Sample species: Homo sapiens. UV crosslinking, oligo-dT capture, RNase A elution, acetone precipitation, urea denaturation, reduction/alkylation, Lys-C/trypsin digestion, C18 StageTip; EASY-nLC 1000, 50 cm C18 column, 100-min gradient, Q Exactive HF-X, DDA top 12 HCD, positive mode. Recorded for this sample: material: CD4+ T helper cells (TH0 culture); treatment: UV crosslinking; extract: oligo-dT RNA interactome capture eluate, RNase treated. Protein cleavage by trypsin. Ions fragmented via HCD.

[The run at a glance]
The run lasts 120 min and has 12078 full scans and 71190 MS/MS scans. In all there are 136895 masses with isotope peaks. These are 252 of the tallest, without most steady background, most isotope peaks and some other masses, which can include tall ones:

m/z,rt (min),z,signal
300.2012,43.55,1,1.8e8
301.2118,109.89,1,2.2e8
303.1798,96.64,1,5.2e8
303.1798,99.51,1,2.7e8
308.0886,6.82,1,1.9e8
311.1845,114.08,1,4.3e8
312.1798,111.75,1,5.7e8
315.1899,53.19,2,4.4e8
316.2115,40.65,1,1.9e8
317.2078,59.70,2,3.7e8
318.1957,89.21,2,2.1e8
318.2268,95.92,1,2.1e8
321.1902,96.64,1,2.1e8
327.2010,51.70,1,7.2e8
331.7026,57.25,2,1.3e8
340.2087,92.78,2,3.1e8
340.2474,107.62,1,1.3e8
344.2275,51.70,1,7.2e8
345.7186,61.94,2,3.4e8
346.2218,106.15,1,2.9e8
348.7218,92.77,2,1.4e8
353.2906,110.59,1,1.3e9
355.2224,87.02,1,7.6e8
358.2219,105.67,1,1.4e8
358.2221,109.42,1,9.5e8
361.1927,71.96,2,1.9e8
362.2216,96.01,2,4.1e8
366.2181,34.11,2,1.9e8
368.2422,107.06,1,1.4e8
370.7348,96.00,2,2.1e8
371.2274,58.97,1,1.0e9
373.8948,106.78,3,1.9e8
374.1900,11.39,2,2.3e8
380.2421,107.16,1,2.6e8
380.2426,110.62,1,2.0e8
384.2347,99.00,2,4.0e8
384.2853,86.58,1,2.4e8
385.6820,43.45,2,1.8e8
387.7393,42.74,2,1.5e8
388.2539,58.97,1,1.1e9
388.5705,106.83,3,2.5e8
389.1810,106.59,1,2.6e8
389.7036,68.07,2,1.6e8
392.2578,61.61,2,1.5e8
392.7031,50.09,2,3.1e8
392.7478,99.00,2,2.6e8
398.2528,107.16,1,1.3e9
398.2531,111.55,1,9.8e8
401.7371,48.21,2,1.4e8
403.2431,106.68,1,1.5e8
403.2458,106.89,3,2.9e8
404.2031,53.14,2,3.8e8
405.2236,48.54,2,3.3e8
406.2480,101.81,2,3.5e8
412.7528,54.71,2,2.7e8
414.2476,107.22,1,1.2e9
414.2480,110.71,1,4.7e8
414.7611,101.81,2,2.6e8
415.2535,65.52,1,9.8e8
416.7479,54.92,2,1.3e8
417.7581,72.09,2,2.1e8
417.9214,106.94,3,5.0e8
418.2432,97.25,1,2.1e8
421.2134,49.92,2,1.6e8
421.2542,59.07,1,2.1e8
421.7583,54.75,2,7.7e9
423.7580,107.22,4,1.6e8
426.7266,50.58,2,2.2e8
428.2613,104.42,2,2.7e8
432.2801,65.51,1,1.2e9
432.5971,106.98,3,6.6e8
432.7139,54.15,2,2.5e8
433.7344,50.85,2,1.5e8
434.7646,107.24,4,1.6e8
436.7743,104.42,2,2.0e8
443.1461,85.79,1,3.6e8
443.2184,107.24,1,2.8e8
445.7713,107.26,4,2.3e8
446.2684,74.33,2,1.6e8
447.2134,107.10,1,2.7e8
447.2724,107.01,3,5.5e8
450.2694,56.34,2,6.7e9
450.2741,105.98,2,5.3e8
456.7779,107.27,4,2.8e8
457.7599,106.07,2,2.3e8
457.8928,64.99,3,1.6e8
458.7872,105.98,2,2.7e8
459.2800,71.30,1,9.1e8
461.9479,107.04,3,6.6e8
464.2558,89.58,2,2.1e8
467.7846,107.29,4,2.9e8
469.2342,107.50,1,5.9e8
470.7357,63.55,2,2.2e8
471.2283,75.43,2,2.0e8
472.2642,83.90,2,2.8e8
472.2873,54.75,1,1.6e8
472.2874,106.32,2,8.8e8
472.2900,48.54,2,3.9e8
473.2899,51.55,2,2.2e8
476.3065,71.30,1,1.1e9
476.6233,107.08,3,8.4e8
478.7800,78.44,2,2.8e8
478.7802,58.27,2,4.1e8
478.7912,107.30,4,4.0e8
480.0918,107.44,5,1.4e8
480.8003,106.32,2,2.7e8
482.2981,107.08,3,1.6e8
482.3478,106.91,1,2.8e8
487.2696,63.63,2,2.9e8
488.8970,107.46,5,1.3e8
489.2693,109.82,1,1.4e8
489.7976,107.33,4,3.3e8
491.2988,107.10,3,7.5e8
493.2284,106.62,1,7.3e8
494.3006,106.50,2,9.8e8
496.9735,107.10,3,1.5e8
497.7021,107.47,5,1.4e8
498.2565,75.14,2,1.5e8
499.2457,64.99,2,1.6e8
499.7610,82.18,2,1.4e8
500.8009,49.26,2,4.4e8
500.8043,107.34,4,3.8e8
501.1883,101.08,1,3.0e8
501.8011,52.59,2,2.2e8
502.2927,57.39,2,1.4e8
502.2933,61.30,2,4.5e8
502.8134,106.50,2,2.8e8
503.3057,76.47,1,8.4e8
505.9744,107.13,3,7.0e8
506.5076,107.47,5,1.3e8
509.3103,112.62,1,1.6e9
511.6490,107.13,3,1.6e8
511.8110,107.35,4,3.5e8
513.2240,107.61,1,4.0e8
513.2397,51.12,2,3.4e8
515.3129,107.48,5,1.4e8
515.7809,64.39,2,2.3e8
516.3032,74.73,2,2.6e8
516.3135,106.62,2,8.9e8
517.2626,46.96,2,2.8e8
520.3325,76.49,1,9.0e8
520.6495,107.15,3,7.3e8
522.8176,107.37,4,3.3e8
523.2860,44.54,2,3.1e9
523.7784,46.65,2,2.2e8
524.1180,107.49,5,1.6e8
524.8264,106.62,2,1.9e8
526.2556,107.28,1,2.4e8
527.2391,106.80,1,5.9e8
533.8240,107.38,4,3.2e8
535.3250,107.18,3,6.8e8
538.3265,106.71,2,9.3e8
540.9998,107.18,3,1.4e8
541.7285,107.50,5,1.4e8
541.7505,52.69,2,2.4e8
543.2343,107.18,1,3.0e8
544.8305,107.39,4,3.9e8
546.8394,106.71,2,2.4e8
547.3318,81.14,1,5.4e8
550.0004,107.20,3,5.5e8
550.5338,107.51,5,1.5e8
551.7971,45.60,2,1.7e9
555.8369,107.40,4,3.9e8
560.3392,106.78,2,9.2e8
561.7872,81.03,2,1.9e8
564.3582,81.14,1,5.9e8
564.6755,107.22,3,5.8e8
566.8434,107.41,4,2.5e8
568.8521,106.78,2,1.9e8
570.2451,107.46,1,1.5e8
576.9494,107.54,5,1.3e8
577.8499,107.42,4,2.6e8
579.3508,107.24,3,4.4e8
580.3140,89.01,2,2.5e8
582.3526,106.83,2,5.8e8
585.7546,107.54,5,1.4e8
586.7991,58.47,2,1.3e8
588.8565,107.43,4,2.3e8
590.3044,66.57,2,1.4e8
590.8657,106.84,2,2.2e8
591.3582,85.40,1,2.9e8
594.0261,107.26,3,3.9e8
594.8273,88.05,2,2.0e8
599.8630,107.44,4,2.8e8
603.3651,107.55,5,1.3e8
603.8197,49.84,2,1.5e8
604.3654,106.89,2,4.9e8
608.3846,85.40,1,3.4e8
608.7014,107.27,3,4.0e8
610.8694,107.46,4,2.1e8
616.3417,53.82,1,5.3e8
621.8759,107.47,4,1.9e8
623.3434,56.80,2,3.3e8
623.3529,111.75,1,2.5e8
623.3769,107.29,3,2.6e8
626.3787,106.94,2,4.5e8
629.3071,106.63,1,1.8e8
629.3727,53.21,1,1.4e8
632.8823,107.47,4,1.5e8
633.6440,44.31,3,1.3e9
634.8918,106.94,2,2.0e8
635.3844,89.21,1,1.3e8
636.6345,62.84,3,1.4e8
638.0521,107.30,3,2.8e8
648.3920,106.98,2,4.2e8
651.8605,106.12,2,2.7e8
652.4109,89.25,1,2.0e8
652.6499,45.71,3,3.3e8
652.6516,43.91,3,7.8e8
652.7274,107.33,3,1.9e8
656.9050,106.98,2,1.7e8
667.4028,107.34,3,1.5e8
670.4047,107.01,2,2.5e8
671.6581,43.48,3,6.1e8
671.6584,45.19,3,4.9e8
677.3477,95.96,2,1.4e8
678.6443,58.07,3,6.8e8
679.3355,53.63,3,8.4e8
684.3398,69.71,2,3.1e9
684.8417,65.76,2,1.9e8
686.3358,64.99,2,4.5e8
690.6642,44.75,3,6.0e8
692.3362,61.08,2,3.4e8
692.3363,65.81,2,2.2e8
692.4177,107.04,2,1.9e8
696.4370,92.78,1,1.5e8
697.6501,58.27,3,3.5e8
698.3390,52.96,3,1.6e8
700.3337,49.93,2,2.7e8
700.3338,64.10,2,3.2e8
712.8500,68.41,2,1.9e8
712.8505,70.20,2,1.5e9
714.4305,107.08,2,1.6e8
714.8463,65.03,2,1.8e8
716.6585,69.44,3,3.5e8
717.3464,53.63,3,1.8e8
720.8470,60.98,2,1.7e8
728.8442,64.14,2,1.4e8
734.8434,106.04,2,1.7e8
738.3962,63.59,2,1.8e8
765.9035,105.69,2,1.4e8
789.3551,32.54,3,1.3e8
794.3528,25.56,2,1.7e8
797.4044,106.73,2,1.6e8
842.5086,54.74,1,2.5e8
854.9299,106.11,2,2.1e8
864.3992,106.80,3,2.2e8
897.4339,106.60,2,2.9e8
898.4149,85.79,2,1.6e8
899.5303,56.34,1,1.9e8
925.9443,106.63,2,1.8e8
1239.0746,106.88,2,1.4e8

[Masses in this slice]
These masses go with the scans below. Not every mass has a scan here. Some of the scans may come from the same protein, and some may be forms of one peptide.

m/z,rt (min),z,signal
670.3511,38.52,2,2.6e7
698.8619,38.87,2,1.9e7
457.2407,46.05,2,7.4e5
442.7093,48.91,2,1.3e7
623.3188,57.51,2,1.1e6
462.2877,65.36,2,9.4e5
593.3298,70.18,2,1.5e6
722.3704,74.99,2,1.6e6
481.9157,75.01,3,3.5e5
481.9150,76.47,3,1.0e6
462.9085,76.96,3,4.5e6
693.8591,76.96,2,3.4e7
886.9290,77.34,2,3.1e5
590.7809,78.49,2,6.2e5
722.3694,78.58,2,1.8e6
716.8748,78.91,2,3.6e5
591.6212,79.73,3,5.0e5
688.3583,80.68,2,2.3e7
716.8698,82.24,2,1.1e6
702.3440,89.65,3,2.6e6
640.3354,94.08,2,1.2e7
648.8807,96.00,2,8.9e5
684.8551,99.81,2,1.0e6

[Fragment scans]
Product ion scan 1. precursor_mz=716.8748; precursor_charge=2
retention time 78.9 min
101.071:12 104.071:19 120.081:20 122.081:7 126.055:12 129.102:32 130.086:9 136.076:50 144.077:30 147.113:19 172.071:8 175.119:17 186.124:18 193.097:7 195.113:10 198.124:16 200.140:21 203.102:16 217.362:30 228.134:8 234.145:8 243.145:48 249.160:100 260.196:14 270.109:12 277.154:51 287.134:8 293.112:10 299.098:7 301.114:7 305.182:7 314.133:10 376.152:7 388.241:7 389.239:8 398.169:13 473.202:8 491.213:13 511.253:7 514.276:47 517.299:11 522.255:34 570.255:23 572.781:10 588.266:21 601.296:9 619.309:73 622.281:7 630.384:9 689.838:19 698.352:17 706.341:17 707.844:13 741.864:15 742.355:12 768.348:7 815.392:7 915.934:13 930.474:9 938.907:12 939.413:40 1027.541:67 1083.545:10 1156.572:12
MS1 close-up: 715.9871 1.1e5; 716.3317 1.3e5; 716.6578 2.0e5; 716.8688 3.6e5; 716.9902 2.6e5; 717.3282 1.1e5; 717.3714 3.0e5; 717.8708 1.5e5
Marked peaks:
* 101.071 = imm(Q)
* 129.102 = y1-H2O
* 130.086 = y1-NH3
* 136.076 = imm(Y)
* 147.113 = y1
* 249.160 = a2
* 260.196 = y2
* 277.154 = b2
* 389.239 = y3
* 398.169 = int. PD(+57.02)Q
* 511.253 = int. PD(+57.02)QL
* 514.276 = y8^2
* 517.299 = y4
* 630.384 = y5
* 768.348 = int. PD(+57.02)QLQE
* 1027.541 = y8
* 1156.572 = y9
Ranking:
1. LYEPD(+57.02)QLQELK, 40%

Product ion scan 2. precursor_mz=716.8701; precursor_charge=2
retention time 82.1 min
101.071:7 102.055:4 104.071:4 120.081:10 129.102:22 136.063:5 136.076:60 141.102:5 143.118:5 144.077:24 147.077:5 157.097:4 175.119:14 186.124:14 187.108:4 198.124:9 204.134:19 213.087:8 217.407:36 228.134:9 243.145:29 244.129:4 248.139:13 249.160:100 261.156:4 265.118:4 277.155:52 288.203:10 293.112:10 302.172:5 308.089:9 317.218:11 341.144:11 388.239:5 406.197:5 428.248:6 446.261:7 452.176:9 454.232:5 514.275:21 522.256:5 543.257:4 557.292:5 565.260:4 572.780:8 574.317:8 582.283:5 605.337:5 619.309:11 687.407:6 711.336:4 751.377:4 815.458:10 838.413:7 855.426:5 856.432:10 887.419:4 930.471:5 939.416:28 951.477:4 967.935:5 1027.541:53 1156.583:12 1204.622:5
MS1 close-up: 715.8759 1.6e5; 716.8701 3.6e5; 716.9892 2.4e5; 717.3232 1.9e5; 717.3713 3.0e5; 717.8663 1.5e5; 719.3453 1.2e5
Marked peaks: nothing assigned
Ranking: unknown

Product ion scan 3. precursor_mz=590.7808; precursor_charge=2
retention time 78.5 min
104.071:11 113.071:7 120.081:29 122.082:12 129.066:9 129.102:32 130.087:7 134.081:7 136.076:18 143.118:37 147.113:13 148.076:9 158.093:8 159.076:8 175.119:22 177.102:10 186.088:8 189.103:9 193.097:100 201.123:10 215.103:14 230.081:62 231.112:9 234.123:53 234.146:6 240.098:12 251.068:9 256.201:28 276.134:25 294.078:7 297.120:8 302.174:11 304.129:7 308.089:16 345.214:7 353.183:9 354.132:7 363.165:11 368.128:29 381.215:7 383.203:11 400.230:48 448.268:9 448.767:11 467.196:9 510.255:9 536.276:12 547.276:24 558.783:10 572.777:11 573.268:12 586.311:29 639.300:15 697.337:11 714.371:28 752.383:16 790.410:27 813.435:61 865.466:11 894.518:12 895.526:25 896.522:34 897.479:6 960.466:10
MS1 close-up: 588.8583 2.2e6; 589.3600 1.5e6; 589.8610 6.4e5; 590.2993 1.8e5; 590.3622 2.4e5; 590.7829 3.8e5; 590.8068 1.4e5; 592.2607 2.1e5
Marked peaks:
* 136.076 = imm(Y)
* 158.093 = y1-NH3
* 175.119 = y1
* 193.097 = a1
* 304.129 = b2-CH4SO
* 368.128 = b2
* 383.203 = y4-NH3
* 400.230 = y4
* 467.196 = b3
* 558.783 = precursor-CH4SO^2
* 586.311 = y5
* 697.337 = y6-NH3
* 714.371 = y6
* 813.435 = y7
* 960.466 = y8
Ranking:
1. (+57.02)-YM(+15.99)VQWPGAR, 90%

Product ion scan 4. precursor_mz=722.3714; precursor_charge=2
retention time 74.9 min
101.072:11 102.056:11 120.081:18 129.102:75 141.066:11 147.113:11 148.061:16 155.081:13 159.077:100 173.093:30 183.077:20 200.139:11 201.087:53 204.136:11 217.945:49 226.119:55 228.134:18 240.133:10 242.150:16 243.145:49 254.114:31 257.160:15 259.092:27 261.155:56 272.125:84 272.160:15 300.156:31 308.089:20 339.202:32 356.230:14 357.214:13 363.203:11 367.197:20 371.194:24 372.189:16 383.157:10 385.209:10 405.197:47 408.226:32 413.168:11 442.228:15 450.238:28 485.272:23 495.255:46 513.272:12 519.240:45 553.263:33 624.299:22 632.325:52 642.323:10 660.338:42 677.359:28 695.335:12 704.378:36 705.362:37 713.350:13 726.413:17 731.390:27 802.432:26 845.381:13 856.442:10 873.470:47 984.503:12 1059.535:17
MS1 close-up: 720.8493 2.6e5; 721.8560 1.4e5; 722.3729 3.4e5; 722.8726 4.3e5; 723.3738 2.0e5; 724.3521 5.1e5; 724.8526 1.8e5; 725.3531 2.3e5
Marked peaks:
* 102.056 = a1
* 148.061 = y1
* 173.093 = a2
* 183.077 = b2-H2O
* 201.087 = b2
* 242.150 = int. AAV
* 254.114 = b3-H2O
* 259.092 = y2-H2O
* 272.125 = b3
* 356.230 = int. LNK
* 357.214 = a4
* 367.197 = b4-H2O
* 371.194 = int. ALE(+57.02)
* 372.189 = int. NKE
* 385.209 = b4
* 405.197 = y3
* 442.228 = int. AALE(+57.02)
* 485.272 = int. LNKE
* 519.240 = y4
* 553.263 = b5-H2O
* 624.299 = b6-H2O
* 632.325 = y5
* 695.335 = b7-H2O
* 713.350 = b7
* 731.390 = y6
* 802.432 = y7
* 856.442 = y8-NH3
* 873.470 = y8
* 1059.535 = y9
Ranking:
1. EAALE(+57.02)AAVLNKEE, 90%

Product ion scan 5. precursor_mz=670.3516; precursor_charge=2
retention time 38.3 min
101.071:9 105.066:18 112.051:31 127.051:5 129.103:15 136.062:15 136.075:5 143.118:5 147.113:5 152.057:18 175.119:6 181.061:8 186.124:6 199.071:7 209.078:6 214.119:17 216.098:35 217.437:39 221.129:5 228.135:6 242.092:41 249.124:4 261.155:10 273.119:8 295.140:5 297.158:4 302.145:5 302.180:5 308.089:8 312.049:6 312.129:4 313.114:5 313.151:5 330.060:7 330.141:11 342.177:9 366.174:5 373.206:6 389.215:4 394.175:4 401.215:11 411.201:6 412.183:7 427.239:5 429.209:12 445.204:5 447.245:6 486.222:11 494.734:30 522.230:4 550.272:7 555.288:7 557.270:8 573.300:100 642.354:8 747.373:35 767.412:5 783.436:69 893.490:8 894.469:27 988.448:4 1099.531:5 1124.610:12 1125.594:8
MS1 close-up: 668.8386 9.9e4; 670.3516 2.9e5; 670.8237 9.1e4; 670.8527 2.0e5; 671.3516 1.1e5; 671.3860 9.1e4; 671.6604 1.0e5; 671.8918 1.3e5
Marked peaks:
* 101.071 = imm(Q)
* 129.103 = y1-H2O
* 147.113 = y1
* 186.124 = y2-H2O
* 199.071 = b2-NH3
* 214.119 = int. GGV
* 216.098 = b2
* 228.135 = int. VQ
* 261.155 = y3
* 273.119 = b3
* 295.140 = int. PSQ-H2O
* 302.145 = a4
* 312.129 = b4-H2O
* 313.114 = b4-NH3
* 313.151 = int. PSQ
* 330.141 = b4
* 342.177 = int. QGGV
* 389.215 = y4
* 401.215 = a5
* 411.201 = b5-H2O
* 412.183 = b5-NH3
* 429.209 = b5
* 447.245 = y9-H2O^2
* 555.288 = y6-H2O
* 557.270 = b6
* 573.300 = y6
* 767.412 = b8
* 783.436 = y8
* 893.490 = y9-H2O
* 894.469 = y9-NH3
* 1124.610 = y12
Ranking:
1. SQGGVQPIPSQGGK, 99%

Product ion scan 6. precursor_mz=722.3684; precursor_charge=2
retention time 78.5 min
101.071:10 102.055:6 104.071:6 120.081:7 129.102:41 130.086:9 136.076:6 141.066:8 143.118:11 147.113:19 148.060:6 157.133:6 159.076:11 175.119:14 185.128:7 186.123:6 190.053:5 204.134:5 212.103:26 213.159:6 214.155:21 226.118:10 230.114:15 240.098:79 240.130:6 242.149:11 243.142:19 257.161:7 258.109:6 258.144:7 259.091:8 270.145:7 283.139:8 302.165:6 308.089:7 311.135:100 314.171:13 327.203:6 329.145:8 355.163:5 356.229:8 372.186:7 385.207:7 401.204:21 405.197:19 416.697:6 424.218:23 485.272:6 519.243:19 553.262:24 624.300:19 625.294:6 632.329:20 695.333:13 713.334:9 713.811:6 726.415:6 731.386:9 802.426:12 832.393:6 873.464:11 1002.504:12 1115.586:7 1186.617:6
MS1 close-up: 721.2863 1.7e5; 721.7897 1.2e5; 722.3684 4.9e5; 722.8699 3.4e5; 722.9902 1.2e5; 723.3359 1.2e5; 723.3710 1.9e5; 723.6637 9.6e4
The same precursor as scan 4, but 4 min later. A modification may sit on another residue here, which would move the fragments between the two sites. The peaks in common include that scan's b7, y1, y3, y4, y5, y6, y7 and y8.
Marked peaks:
* 102.055 = imm(E)
* 148.060 = y1
* 157.133 = int. AL-CO
* 159.076 = a1
* 185.128 = int. AL
* 213.159 = int. VL
* 230.114 = a2
* 240.098 = b2-H2O
* 242.149 = int. AAV
* 258.109 = b2
* 258.144 = int. KE
* 259.091 = y2-H2O
* 311.135 = b3-H2O
* 314.171 = int. ALE
* 327.203 = int. VLN
* 329.145 = b3
* 356.229 = int. LNK
* 372.186 = int. NKE
* 385.207 = int. AALE
* 405.197 = y3
* 424.218 = b4-H2O
* 485.272 = int. LNKE
* 519.243 = y4
* 553.262 = b5-H2O
* 624.300 = b6-H2O
* 632.329 = y5
* 695.333 = b7-H2O
* 713.334 = b7
* 731.386 = y6
* 802.426 = y7
* 873.464 = y8
* 1002.504 = y9
* 1115.586 = y10
* 1186.617 = y11
Ranking:
1. E(+57.02)AALEAAVLNKEE, 65%

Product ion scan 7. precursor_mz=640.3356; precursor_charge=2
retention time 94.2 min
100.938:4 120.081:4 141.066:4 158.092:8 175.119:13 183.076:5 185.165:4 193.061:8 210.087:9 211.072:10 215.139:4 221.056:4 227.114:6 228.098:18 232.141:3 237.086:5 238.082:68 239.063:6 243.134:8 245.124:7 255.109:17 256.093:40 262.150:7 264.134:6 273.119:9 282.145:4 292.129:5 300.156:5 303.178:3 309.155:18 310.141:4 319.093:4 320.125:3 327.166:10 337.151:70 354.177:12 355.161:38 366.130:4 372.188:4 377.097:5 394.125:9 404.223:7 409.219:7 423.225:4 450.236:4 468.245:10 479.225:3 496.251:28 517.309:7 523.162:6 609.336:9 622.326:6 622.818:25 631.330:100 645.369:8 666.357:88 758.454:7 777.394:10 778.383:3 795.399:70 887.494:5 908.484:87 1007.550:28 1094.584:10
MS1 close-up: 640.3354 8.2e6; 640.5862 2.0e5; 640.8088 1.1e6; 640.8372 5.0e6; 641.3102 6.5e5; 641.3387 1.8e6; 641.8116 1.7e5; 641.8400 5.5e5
Marked peaks:
* 120.081 = imm(F)
* 158.092 = a1
* 175.119 = y1
* 215.139 = int. LE-CO
* 243.134 = int. LE
* 245.124 = a2
* 255.109 = b2-H2O
* 256.093 = b2-NH3
* 262.150 = y2
* 273.119 = b2
* 282.145 = int. LEG-H2O
* 300.156 = int. LEG
* 354.177 = b3-H2O
* 355.161 = b3-NH3
* 372.188 = b3
* 409.219 = y3
* 468.245 = b4-NH3
* 479.225 = y4-NH3
* 496.251 = y4
* 609.336 = y5
* 631.330 = precursor-H2O^2
* 666.357 = y6
* 777.394 = y7-H2O
* 795.399 = y7
* 908.484 = y8
* 1007.550 = y9
* 1094.584 = y10
Ranking:
1. (+57.02)-QSVLEGLSFSR, 70%

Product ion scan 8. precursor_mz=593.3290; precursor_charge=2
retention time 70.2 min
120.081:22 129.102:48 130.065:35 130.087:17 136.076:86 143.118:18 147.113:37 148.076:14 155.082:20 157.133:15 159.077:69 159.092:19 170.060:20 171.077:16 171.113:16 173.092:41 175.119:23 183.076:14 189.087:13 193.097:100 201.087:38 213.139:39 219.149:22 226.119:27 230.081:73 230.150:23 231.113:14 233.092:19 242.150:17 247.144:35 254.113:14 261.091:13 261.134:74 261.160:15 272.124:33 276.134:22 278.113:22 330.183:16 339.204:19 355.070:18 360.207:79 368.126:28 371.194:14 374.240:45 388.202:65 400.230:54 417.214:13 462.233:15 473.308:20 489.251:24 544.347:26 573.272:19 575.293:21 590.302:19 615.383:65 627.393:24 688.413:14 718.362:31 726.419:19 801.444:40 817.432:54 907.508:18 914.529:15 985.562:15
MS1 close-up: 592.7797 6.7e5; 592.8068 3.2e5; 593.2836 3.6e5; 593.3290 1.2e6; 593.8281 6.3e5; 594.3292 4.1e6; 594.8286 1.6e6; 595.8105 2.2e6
Relative to scan 4, the neutral mass is about 258.08 Da lighter. Shared peaks include scan 4's b2 and b3. Moved by the same mass: scan 4's y3 to 147.113 (y1 here), y5 to 374.240 (y3 here), y6 to 473.308 (y4 here), y7 to 544.347 (y5 here), y8 to 615.383 (y6 here).
Marked peaks:
* 129.102 = y1-H2O
* 130.087 = y1-NH3
* 147.113 = y1
* 173.092 = a2
* 183.076 = b2-H2O
* 201.087 = b2
* 242.150 = int. AAV
* 254.113 = b3-H2O
* 272.124 = b3
* 371.194 = int. ALE(+57.02)
* 374.240 = y3
* 473.308 = y4
* 544.347 = y5
* 615.383 = y6
* 801.444 = y7
* 914.529 = y8
* 985.562 = y9
Ranking:
1. EAALE(+57.02)AAVLNK, 90%

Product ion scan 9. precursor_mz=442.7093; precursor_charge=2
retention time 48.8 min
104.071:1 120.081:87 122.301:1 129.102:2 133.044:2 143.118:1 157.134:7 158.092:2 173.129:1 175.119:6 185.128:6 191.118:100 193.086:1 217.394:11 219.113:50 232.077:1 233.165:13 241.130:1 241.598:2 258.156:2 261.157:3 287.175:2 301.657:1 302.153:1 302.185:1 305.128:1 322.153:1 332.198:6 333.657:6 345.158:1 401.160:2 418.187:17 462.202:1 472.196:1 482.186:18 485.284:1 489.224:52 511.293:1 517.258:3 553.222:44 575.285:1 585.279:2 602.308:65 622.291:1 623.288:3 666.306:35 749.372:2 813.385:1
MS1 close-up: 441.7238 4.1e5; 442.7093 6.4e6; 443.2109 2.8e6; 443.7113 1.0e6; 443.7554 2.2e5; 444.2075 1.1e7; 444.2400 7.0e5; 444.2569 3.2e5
Marked peaks:
* 120.081 = imm(F)
* 133.044 = imm(C(cam))
* 157.134 = int. LA-CO
* 158.092 = y1-NH3
* 175.119 = y1
* 185.128 = int. LA
* 191.118 = a2
* 219.113 = b2
* 232.077 = int. AC(+57.02)
* 233.165 = int. FL-CO
* 258.156 = y2-CH4SO
* 261.157 = int. FL
* 301.657 = y5-CH4SO^2
* 305.128 = y2-NH3
* 322.153 = y2
* 332.198 = b3
* 333.657 = y5^2
* 345.158 = int. LAC(+57.02)
* 418.187 = y3-CH4SO
* 482.186 = y3
* 489.224 = y4-CH4SO
* 553.222 = y4
* 602.308 = y5-CH4SO
* 666.306 = y5
* 749.372 = y6-CH4SO
Ranking:
1. AFLAC(+57.02)M(+15.99)R, 99%

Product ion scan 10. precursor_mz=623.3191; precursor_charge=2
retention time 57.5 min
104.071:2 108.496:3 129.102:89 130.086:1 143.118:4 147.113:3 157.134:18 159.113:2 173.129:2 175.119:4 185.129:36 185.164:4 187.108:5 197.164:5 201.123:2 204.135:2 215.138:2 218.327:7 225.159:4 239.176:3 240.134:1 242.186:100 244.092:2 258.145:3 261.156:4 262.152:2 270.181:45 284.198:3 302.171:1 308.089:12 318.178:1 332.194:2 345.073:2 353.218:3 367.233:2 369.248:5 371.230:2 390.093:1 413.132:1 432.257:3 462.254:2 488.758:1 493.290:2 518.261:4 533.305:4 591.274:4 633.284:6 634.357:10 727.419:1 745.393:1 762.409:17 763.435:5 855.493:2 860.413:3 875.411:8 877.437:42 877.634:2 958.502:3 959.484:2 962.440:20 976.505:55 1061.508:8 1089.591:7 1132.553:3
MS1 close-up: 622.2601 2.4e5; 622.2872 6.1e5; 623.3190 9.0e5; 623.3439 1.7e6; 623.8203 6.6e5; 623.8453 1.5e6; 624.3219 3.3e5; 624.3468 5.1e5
Marked peaks:
* 129.102 = y1-H2O
* 130.086 = y1-NH3
* 147.113 = y1
* 157.134 = a2
* 185.129 = b2
* 261.156 = y2
* 284.198 = b3
* 332.194 = y3
* 353.218 = b4-H2O
* 371.230 = b4
* 518.261 = y4
* 633.284 = y5
* 875.411 = y7
* 962.440 = y8
* 1061.508 = y9
* 1132.553 = y10
Ranking:
1. IAVSIEDE(+57.02)ANK, 70%

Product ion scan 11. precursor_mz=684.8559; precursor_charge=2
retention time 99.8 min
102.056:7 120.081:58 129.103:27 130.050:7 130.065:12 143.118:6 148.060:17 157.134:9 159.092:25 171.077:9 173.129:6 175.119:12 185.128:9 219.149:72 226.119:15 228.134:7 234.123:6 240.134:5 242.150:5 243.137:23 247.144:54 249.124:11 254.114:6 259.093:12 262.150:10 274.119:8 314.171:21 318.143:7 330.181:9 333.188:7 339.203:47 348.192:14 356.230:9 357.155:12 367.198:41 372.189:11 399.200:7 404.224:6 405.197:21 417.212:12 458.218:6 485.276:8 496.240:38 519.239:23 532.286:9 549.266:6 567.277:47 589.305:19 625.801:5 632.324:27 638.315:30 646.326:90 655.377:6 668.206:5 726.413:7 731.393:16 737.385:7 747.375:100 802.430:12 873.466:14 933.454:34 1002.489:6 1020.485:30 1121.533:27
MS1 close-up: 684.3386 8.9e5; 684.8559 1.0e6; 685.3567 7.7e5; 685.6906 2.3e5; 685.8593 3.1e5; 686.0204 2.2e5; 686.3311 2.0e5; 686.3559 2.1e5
Marked peaks:
* 102.056 = a1
* 130.050 = y1-H2O
* 148.060 = y1
* 242.150 = int. AAV
* 254.114 = b3-H2O
* 259.093 = y2-H2O
* 356.230 = int. LNK
* 367.198 = b4-H2O
* 372.189 = int. NKE
* 405.197 = y3
* 496.240 = b5
* 519.239 = y4
* 549.266 = b6-H2O
* 567.277 = b6
* 632.324 = y5
* 638.315 = b7
* 731.393 = y6
* 737.385 = b8
* 802.430 = y7
* 873.466 = y8
Ranking:
1. EAALE(-18.01)AAVLNKEE, 45%
2. E(-18.01)AALEAAVLNKEE, 45%

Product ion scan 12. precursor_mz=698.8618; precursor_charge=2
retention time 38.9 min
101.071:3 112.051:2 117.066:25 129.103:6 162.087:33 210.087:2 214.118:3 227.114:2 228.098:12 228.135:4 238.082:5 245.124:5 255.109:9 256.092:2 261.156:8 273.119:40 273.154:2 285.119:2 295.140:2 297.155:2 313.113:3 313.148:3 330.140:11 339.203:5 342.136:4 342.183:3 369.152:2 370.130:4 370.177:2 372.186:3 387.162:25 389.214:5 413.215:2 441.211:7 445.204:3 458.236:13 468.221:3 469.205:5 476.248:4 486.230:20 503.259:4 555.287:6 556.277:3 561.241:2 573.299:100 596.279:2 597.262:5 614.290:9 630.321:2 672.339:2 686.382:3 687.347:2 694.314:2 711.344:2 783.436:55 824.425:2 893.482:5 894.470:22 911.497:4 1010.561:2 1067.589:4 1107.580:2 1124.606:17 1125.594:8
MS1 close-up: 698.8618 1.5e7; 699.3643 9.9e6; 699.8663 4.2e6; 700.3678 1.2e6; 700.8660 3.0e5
Marked peaks:
* 101.071 = imm(Q)
* 117.066 = a1
* 129.103 = y1-H2O
* 214.118 = int. GGV
* 228.135 = int. VQ
* 245.124 = a2
* 255.109 = b2-H2O
* 256.092 = b2-NH3
* 261.156 = y3
* 273.119 = b2
* 295.140 = int. PSQ-H2O
* 313.113 = b3-NH3
* 313.148 = int. PSQ
* 330.140 = b3
* 339.203 = int. QPI
* 369.152 = b4-H2O
* 372.186 = y4-NH3
* 387.162 = b4
* 389.214 = y4
* 458.236 = y5-H2O
* 468.221 = b5-H2O
* 469.205 = b5-NH3
* 476.248 = y5
* 486.230 = b5
* 555.287 = y6-H2O
* 556.277 = y6-NH3
* 573.299 = y6
* 596.279 = b6-H2O
* 597.262 = b6-NH3
* 614.290 = b6
* 686.382 = y7
* 694.314 = b7-NH3
* 711.344 = b7
* 783.436 = y8
* 824.425 = b8
* 893.482 = y9-H2O
* 894.470 = y9-NH3
* 911.497 = y9
* 1010.561 = y10
* 1067.589 = y11
* 1107.580 = y12-NH3
* 1124.606 = y12
Ranking:
1. (+57.02)-SQGGVQPIPSQGGK, 50%

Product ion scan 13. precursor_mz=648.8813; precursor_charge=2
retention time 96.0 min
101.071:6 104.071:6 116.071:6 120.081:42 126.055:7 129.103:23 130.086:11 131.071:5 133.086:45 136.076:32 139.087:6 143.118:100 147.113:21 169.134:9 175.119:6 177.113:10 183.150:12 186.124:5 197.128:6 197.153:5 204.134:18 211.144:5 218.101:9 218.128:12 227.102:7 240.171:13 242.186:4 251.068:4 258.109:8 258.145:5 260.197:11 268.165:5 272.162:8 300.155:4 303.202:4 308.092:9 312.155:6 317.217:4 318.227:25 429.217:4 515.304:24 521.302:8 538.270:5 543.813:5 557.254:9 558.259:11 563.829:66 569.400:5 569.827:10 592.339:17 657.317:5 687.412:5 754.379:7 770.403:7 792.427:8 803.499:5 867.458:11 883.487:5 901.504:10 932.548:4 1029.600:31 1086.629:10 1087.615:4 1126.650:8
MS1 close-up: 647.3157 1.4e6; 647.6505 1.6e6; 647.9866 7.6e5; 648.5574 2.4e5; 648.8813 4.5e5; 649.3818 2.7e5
Marked peaks: nothing assigned
Ranking: unknown

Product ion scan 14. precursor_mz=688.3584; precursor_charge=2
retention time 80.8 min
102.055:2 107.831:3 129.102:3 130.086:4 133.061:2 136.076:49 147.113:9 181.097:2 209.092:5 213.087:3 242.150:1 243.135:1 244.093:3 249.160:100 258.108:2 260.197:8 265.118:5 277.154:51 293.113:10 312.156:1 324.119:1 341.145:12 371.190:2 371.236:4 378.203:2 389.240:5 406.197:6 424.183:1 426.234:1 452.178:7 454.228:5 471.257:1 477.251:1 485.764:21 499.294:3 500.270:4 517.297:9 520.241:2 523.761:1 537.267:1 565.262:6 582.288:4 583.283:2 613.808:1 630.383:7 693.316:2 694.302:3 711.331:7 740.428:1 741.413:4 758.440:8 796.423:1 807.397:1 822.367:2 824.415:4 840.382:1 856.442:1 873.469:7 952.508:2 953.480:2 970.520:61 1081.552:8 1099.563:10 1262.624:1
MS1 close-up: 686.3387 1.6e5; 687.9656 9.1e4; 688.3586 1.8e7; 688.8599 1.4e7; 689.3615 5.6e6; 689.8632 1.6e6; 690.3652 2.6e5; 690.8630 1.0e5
Marked peaks:
* 102.055 = imm(E)
* 129.102 = y1-H2O
* 130.086 = y1-NH3
* 136.076 = imm(Y)
* 147.113 = y1
* 213.087 = int. PD
* 242.150 = int. QL
* 243.135 = int. EL
* 244.093 = int. DQ
* 249.160 = a2
* 258.108 = int. QE
* 260.197 = y2
* 265.118 = int. YE-CO
* 277.154 = b2
* 293.113 = int. YE
* 341.145 = int. PDQ
* 371.190 = int. LQE
* 378.203 = a3
* 389.240 = y3
* 406.197 = b3
* 454.228 = int. PDQL
* 477.251 = y8-NH3^2
* 485.764 = y8^2
* 500.270 = y4-NH3
* 517.297 = y4
* 582.288 = int. PDQLQ
* 630.383 = y5
* 711.331 = int. PDQLQE
* 740.428 = y6-H2O
* 741.413 = y6-NH3
* 758.440 = y6
* 856.442 = y7-NH3
* 873.469 = y7
* 952.508 = y8-H2O
* 970.520 = y8
* 1081.552 = y9-H2O
* 1099.563 = y9
* 1262.624 = y10
Ranking:
1. LYEPDQLQELK, 99%

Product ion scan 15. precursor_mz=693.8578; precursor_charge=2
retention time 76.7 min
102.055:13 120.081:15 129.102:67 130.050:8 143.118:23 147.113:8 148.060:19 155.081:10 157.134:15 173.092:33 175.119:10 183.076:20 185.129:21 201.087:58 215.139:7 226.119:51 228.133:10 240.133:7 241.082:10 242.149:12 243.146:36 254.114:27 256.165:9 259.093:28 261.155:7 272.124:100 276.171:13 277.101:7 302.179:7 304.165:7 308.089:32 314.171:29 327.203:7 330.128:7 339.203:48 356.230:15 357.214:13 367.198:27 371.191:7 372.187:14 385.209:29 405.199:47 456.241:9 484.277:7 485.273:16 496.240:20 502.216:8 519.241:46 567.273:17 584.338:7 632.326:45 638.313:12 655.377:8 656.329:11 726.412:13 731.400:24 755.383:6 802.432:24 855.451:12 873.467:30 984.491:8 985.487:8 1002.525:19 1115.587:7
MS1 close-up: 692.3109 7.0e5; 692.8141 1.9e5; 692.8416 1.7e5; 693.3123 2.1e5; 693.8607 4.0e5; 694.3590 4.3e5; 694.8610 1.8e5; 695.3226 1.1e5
Compared with scan 4, the neutral mass is about 57.03 Da lighter. Recurring here: scan 4's b4, y1, y3, y4, y5, y6, y7 and y8. Moved by the same mass: that scan's b7 to 656.329.
Marked peaks:
* 102.055 = a1
* 130.050 = y1-H2O
* 148.060 = y1
* 157.134 = int. AL-CO
* 173.092 = a2
* 183.076 = b2-H2O
* 185.129 = int. AL
* 201.087 = b2
* 228.133 = int. LN
* 242.149 = int. AAV
* 243.146 = int. NK
* 254.114 = b3-H2O
* 256.165 = int. AAL
* 259.093 = y2-H2O
* 272.124 = b3
* 277.101 = y2
* 314.171 = int. ALE
* 327.203 = int. VLN
* 356.230 = int. LNK
* 357.214 = a4
* 367.198 = b4-H2O
* 371.191 = int. EAAV
* 372.187 = int. NKE
* 385.209 = b4
* 405.199 = y3
* 485.273 = int. LNKE
* 496.240 = b5-H2O
* 502.216 = y4-NH3
* 519.241 = y4
* 567.273 = b6-H2O
* 632.326 = y5
* 638.313 = b7-H2O
* 656.329 = b7
* 731.400 = y6
* 802.432 = y7
* 855.451 = y8-H2O
* 873.467 = y8
* 984.491 = y9-H2O
* 985.487 = y9-NH3
* 1115.587 = y10
Ranking:
1. EAALEAAVLNKEE, 99%

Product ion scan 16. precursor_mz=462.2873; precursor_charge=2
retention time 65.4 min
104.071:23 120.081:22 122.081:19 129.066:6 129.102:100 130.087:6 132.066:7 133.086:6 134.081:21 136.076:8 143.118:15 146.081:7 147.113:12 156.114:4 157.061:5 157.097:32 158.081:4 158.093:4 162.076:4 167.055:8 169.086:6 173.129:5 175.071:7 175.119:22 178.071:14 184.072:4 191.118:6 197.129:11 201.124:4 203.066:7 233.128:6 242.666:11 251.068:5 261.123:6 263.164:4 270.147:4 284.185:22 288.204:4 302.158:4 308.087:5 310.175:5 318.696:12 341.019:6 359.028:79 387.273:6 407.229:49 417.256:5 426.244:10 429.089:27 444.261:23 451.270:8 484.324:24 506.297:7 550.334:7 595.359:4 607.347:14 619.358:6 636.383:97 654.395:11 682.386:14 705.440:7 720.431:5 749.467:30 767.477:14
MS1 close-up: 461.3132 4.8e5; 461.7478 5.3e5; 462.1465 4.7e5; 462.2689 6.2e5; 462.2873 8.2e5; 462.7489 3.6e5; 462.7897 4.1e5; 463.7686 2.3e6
Marked peaks:
* 129.102 = a2
* 157.097 = b2
* 158.093 = y1-NH3
* 173.129 = int. IS-CO
* 175.119 = y1
* 197.129 = int. PV
* 201.124 = int. IS
* 242.666 = y4^2
* 284.185 = y5^2
* 288.204 = y2
* 318.696 = y6-H2O^2
* 387.273 = y3
* 484.324 = y4
* 550.334 = y5-NH3
* 654.395 = y6
* 749.467 = b8
* 767.477 = y7
Ranking:
1. GVIST(-18.01)PVIR, 85%
2. GVIS(-18.01)TPVIR, 5%

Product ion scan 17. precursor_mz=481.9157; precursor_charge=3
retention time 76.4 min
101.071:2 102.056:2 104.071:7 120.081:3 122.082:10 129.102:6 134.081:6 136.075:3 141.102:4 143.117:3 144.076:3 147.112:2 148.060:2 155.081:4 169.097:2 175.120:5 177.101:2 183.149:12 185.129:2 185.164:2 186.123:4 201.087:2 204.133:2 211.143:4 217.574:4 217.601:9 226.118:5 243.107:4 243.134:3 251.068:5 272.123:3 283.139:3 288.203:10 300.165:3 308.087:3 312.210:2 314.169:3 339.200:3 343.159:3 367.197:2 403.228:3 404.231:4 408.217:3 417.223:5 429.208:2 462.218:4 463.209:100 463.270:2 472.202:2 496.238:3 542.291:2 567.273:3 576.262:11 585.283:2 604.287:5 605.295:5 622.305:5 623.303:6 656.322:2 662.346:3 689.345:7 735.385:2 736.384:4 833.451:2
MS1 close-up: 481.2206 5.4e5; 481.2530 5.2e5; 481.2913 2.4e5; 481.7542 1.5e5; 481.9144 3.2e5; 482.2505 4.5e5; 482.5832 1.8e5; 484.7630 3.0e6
Marked peaks:
* 102.056 = a1
* 148.060 = y1
* 201.087 = b2
* 272.123 = b3
* 367.197 = b4-H2O
* 462.218 = y3
* 496.238 = b5-H2O
* 567.273 = b6-H2O
* 576.262 = y4
* 585.283 = b6
* 656.322 = b7
* 689.345 = y5
Ranking:
1. EAALEAAVLNKE(+57.02)E, 30%
2. EAALEAAVLNKEE(+57.02), 5%
3. EAALEAAVLNK(+57.02)EE, 5%

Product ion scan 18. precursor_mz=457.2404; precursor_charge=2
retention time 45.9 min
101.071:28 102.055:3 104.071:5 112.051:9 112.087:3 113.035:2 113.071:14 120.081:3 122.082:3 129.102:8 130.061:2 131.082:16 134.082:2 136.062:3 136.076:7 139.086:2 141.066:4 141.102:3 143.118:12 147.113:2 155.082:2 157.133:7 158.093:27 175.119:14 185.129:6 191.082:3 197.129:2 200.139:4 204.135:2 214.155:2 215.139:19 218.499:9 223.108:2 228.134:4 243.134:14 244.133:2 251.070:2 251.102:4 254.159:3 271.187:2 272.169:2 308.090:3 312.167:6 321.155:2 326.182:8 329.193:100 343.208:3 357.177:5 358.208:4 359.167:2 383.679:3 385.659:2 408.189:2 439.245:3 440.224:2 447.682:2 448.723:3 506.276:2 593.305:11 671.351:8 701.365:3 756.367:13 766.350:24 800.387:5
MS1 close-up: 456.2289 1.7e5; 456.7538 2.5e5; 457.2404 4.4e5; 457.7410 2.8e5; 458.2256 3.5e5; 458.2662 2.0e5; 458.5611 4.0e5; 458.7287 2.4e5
Marked peaks: nothing assigned
Ranking: unassigned

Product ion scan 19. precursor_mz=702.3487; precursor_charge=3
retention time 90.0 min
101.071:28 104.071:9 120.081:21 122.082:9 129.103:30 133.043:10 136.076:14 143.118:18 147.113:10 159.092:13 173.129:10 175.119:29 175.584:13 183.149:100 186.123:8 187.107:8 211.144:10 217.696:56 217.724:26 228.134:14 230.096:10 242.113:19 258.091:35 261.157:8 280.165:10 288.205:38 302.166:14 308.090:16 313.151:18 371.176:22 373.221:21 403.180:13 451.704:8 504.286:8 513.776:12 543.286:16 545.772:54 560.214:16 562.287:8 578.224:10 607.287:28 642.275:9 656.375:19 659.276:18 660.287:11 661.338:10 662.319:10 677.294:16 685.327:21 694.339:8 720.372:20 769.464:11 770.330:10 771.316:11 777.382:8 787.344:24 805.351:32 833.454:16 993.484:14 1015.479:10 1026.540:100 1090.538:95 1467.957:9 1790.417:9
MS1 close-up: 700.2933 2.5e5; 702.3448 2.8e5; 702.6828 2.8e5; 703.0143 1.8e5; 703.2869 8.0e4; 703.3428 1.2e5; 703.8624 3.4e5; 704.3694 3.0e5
Marked peaks:
* 101.071 = imm(Q)
* 133.043 = imm(C(cam))
* 175.119 = y1
* 371.176 = int. IPC(+57.02)
* 373.221 = y3
* 513.776 = y9-CH4SO^2
* 543.286 = y5-CH4SO
* 545.772 = y9^2
* 560.214 = b6-H2O
* 578.224 = b6
* 607.287 = y5
* 656.375 = y6-CH4SO
* 659.276 = b7-H2O
* 677.294 = b7
* 720.372 = y6
* 787.344 = b8-H2O
* 805.351 = b8
* 833.454 = y7
* 993.484 = y8
* 1015.479 = b10
* 1026.540 = y9-CH4SO
* 1090.538 = y9
Ranking:
1. GSQM(+15.99)GTVQPIPC(+57.02)LLSM(+15.99)PTR, 40%

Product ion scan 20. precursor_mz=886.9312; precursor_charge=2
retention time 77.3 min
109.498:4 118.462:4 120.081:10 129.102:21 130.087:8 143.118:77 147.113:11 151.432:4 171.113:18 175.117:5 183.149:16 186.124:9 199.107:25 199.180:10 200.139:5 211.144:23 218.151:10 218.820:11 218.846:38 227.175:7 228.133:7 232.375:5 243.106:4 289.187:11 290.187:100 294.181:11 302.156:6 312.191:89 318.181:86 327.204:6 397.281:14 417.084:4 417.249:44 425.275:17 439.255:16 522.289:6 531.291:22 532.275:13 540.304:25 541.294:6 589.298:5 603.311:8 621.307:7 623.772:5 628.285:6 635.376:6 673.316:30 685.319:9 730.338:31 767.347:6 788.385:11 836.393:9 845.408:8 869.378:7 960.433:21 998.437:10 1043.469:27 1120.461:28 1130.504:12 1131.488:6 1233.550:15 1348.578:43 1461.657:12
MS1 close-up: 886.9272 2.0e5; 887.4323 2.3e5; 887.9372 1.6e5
Marked peaks:
* 129.102 = y1-H2O
* 130.087 = y1-NH3
* 147.113 = y1
* 171.113 = a2
* 199.107 = b2
* 200.139 = y2-H2O
* 218.151 = y2
* 289.187 = y3
* 294.181 = b3-H2O
* 312.191 = b3
* 397.281 = a4
* 417.249 = y4
* 425.275 = b4
* 439.255 = int. PLID
* 522.289 = b5-H2O
* 532.275 = y5
* 540.304 = b5
* 603.311 = y6
* 635.376 = b6-H2O
* 788.385 = y8
* 836.393 = y15^2
* 960.433 = y9
* 1120.461 = y10
* 1233.550 = y11
* 1348.578 = y12
* 1461.657 = y13
Ranking:
1. TPLIDLC(+57.02)D(+57.02)GQADQAAK, 60%
2. TPLIDLC(+57.02)DGQAD(+57.02)QAAK, 5%

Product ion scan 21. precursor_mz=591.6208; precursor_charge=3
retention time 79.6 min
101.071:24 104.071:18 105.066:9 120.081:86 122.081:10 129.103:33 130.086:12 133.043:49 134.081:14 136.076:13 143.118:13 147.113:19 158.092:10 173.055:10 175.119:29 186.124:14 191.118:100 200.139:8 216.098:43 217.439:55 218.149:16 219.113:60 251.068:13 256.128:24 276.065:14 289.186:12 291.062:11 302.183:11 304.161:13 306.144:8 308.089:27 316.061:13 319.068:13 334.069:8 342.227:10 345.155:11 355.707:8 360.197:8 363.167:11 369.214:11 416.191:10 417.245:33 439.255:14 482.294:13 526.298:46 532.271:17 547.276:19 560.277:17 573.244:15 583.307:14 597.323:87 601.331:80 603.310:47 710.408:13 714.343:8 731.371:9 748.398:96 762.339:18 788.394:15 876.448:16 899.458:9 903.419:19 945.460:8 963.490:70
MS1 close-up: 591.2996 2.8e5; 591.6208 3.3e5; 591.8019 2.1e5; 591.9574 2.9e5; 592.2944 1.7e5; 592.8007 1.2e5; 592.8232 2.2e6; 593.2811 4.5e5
Marked peaks:
* 101.071 = imm(Q)
* 129.103 = y1-H2O
* 130.086 = y1-NH3
* 133.043 = imm(C(cam))
* 147.113 = y1
* 200.139 = y2-H2O
* 218.149 = y2
* 256.128 = b2
* 289.186 = y3
* 369.214 = b3
* 417.245 = y4
* 439.255 = int. PLID
* 482.294 = b4
* 532.271 = y5
* 597.323 = b5
* 603.310 = y6
* 710.408 = b6
* 714.343 = y7-NH3
* 731.371 = y7
* 788.394 = y8
* 903.419 = y9
Ranking:
1. (+57.02)-TPLIDLC(+57.02)DGQADQAAK, 70%

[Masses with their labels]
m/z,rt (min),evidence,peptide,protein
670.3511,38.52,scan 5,SQGGVQPIPSQGGK,FAM120A
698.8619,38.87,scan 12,(+57.02)-SQGGVQPIPSQGGK (only a guess),"FAM120A, if the peptide is right"
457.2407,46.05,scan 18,not assigned,-
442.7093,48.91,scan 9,AFLAC(+57.02)M(+15.99)R,FAM120A
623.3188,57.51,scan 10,IAVSIEDE(+57.02)ANK (uncertain),"FAM120A, if the peptide is right"
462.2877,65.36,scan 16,GVIST(-18.01)PVIR (site uncertain),FAM120A
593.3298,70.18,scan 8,EAALE(+57.02)AAVLNK,FAM120A
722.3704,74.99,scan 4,EAALE(+57.02)AAVLNKEE,FAM120A
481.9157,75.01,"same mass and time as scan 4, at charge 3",EAALE(+57.02)AAVLNKEE,FAM120A
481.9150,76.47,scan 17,EAALEAAVLNKE(+57.02)E (only a guess),"FAM120A, if the peptide is right"
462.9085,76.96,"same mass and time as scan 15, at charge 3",EAALEAAVLNKEE,FAM120A
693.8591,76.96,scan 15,EAALEAAVLNKEE,FAM120A
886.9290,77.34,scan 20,TPLIDLC(+57.02)D(+57.02)GQADQAAK (uncertain),"FAM120A, if the peptide is right"
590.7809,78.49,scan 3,(+57.02)-YM(+15.99)VQWPGAR,FAM120A
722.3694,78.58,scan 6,E(+57.02)AALEAAVLNKEE (uncertain),"FAM120A, if the peptide is right"
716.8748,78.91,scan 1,LYEPD(+57.02)QLQELK (only a guess),"FAM120A, if the peptide is right"
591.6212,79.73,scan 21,(+57.02)-TPLIDLC(+57.02)DGQADQAAK (uncertain),"FAM120A, if the peptide is right"
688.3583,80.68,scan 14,LYEPDQLQELK,FAM120A
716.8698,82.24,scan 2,not assigned,-
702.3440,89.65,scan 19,GSQM(+15.99)GTVQPIPC(+57.02)LLSM(+15.99)PTR (only a guess),"FAM120A, if the peptide is right"
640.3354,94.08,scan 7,(+57.02)-QSVLEGLSFSR (uncertain),"FAM120A, if the peptide is right"
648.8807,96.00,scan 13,not assigned,-
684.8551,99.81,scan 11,EAALE(-18.01)AAVLNKEE (site uncertain),FAM120A

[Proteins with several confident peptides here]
- Scans 3, 4, 5, 8, 9, 11, 14, 15 and 16: 7 peptides of Constitutive coactivator of PPAR-gamma-like protein 1 (FAM120A, Q9NZB2). These scans cover residues 690-696, 721-729, 748-758, 933-946, 987-995 and 1106-1118 of its 1118 residues. Scans 1, 6, 7, 10, 12, 17, 19, 20 and 21 may belong here too.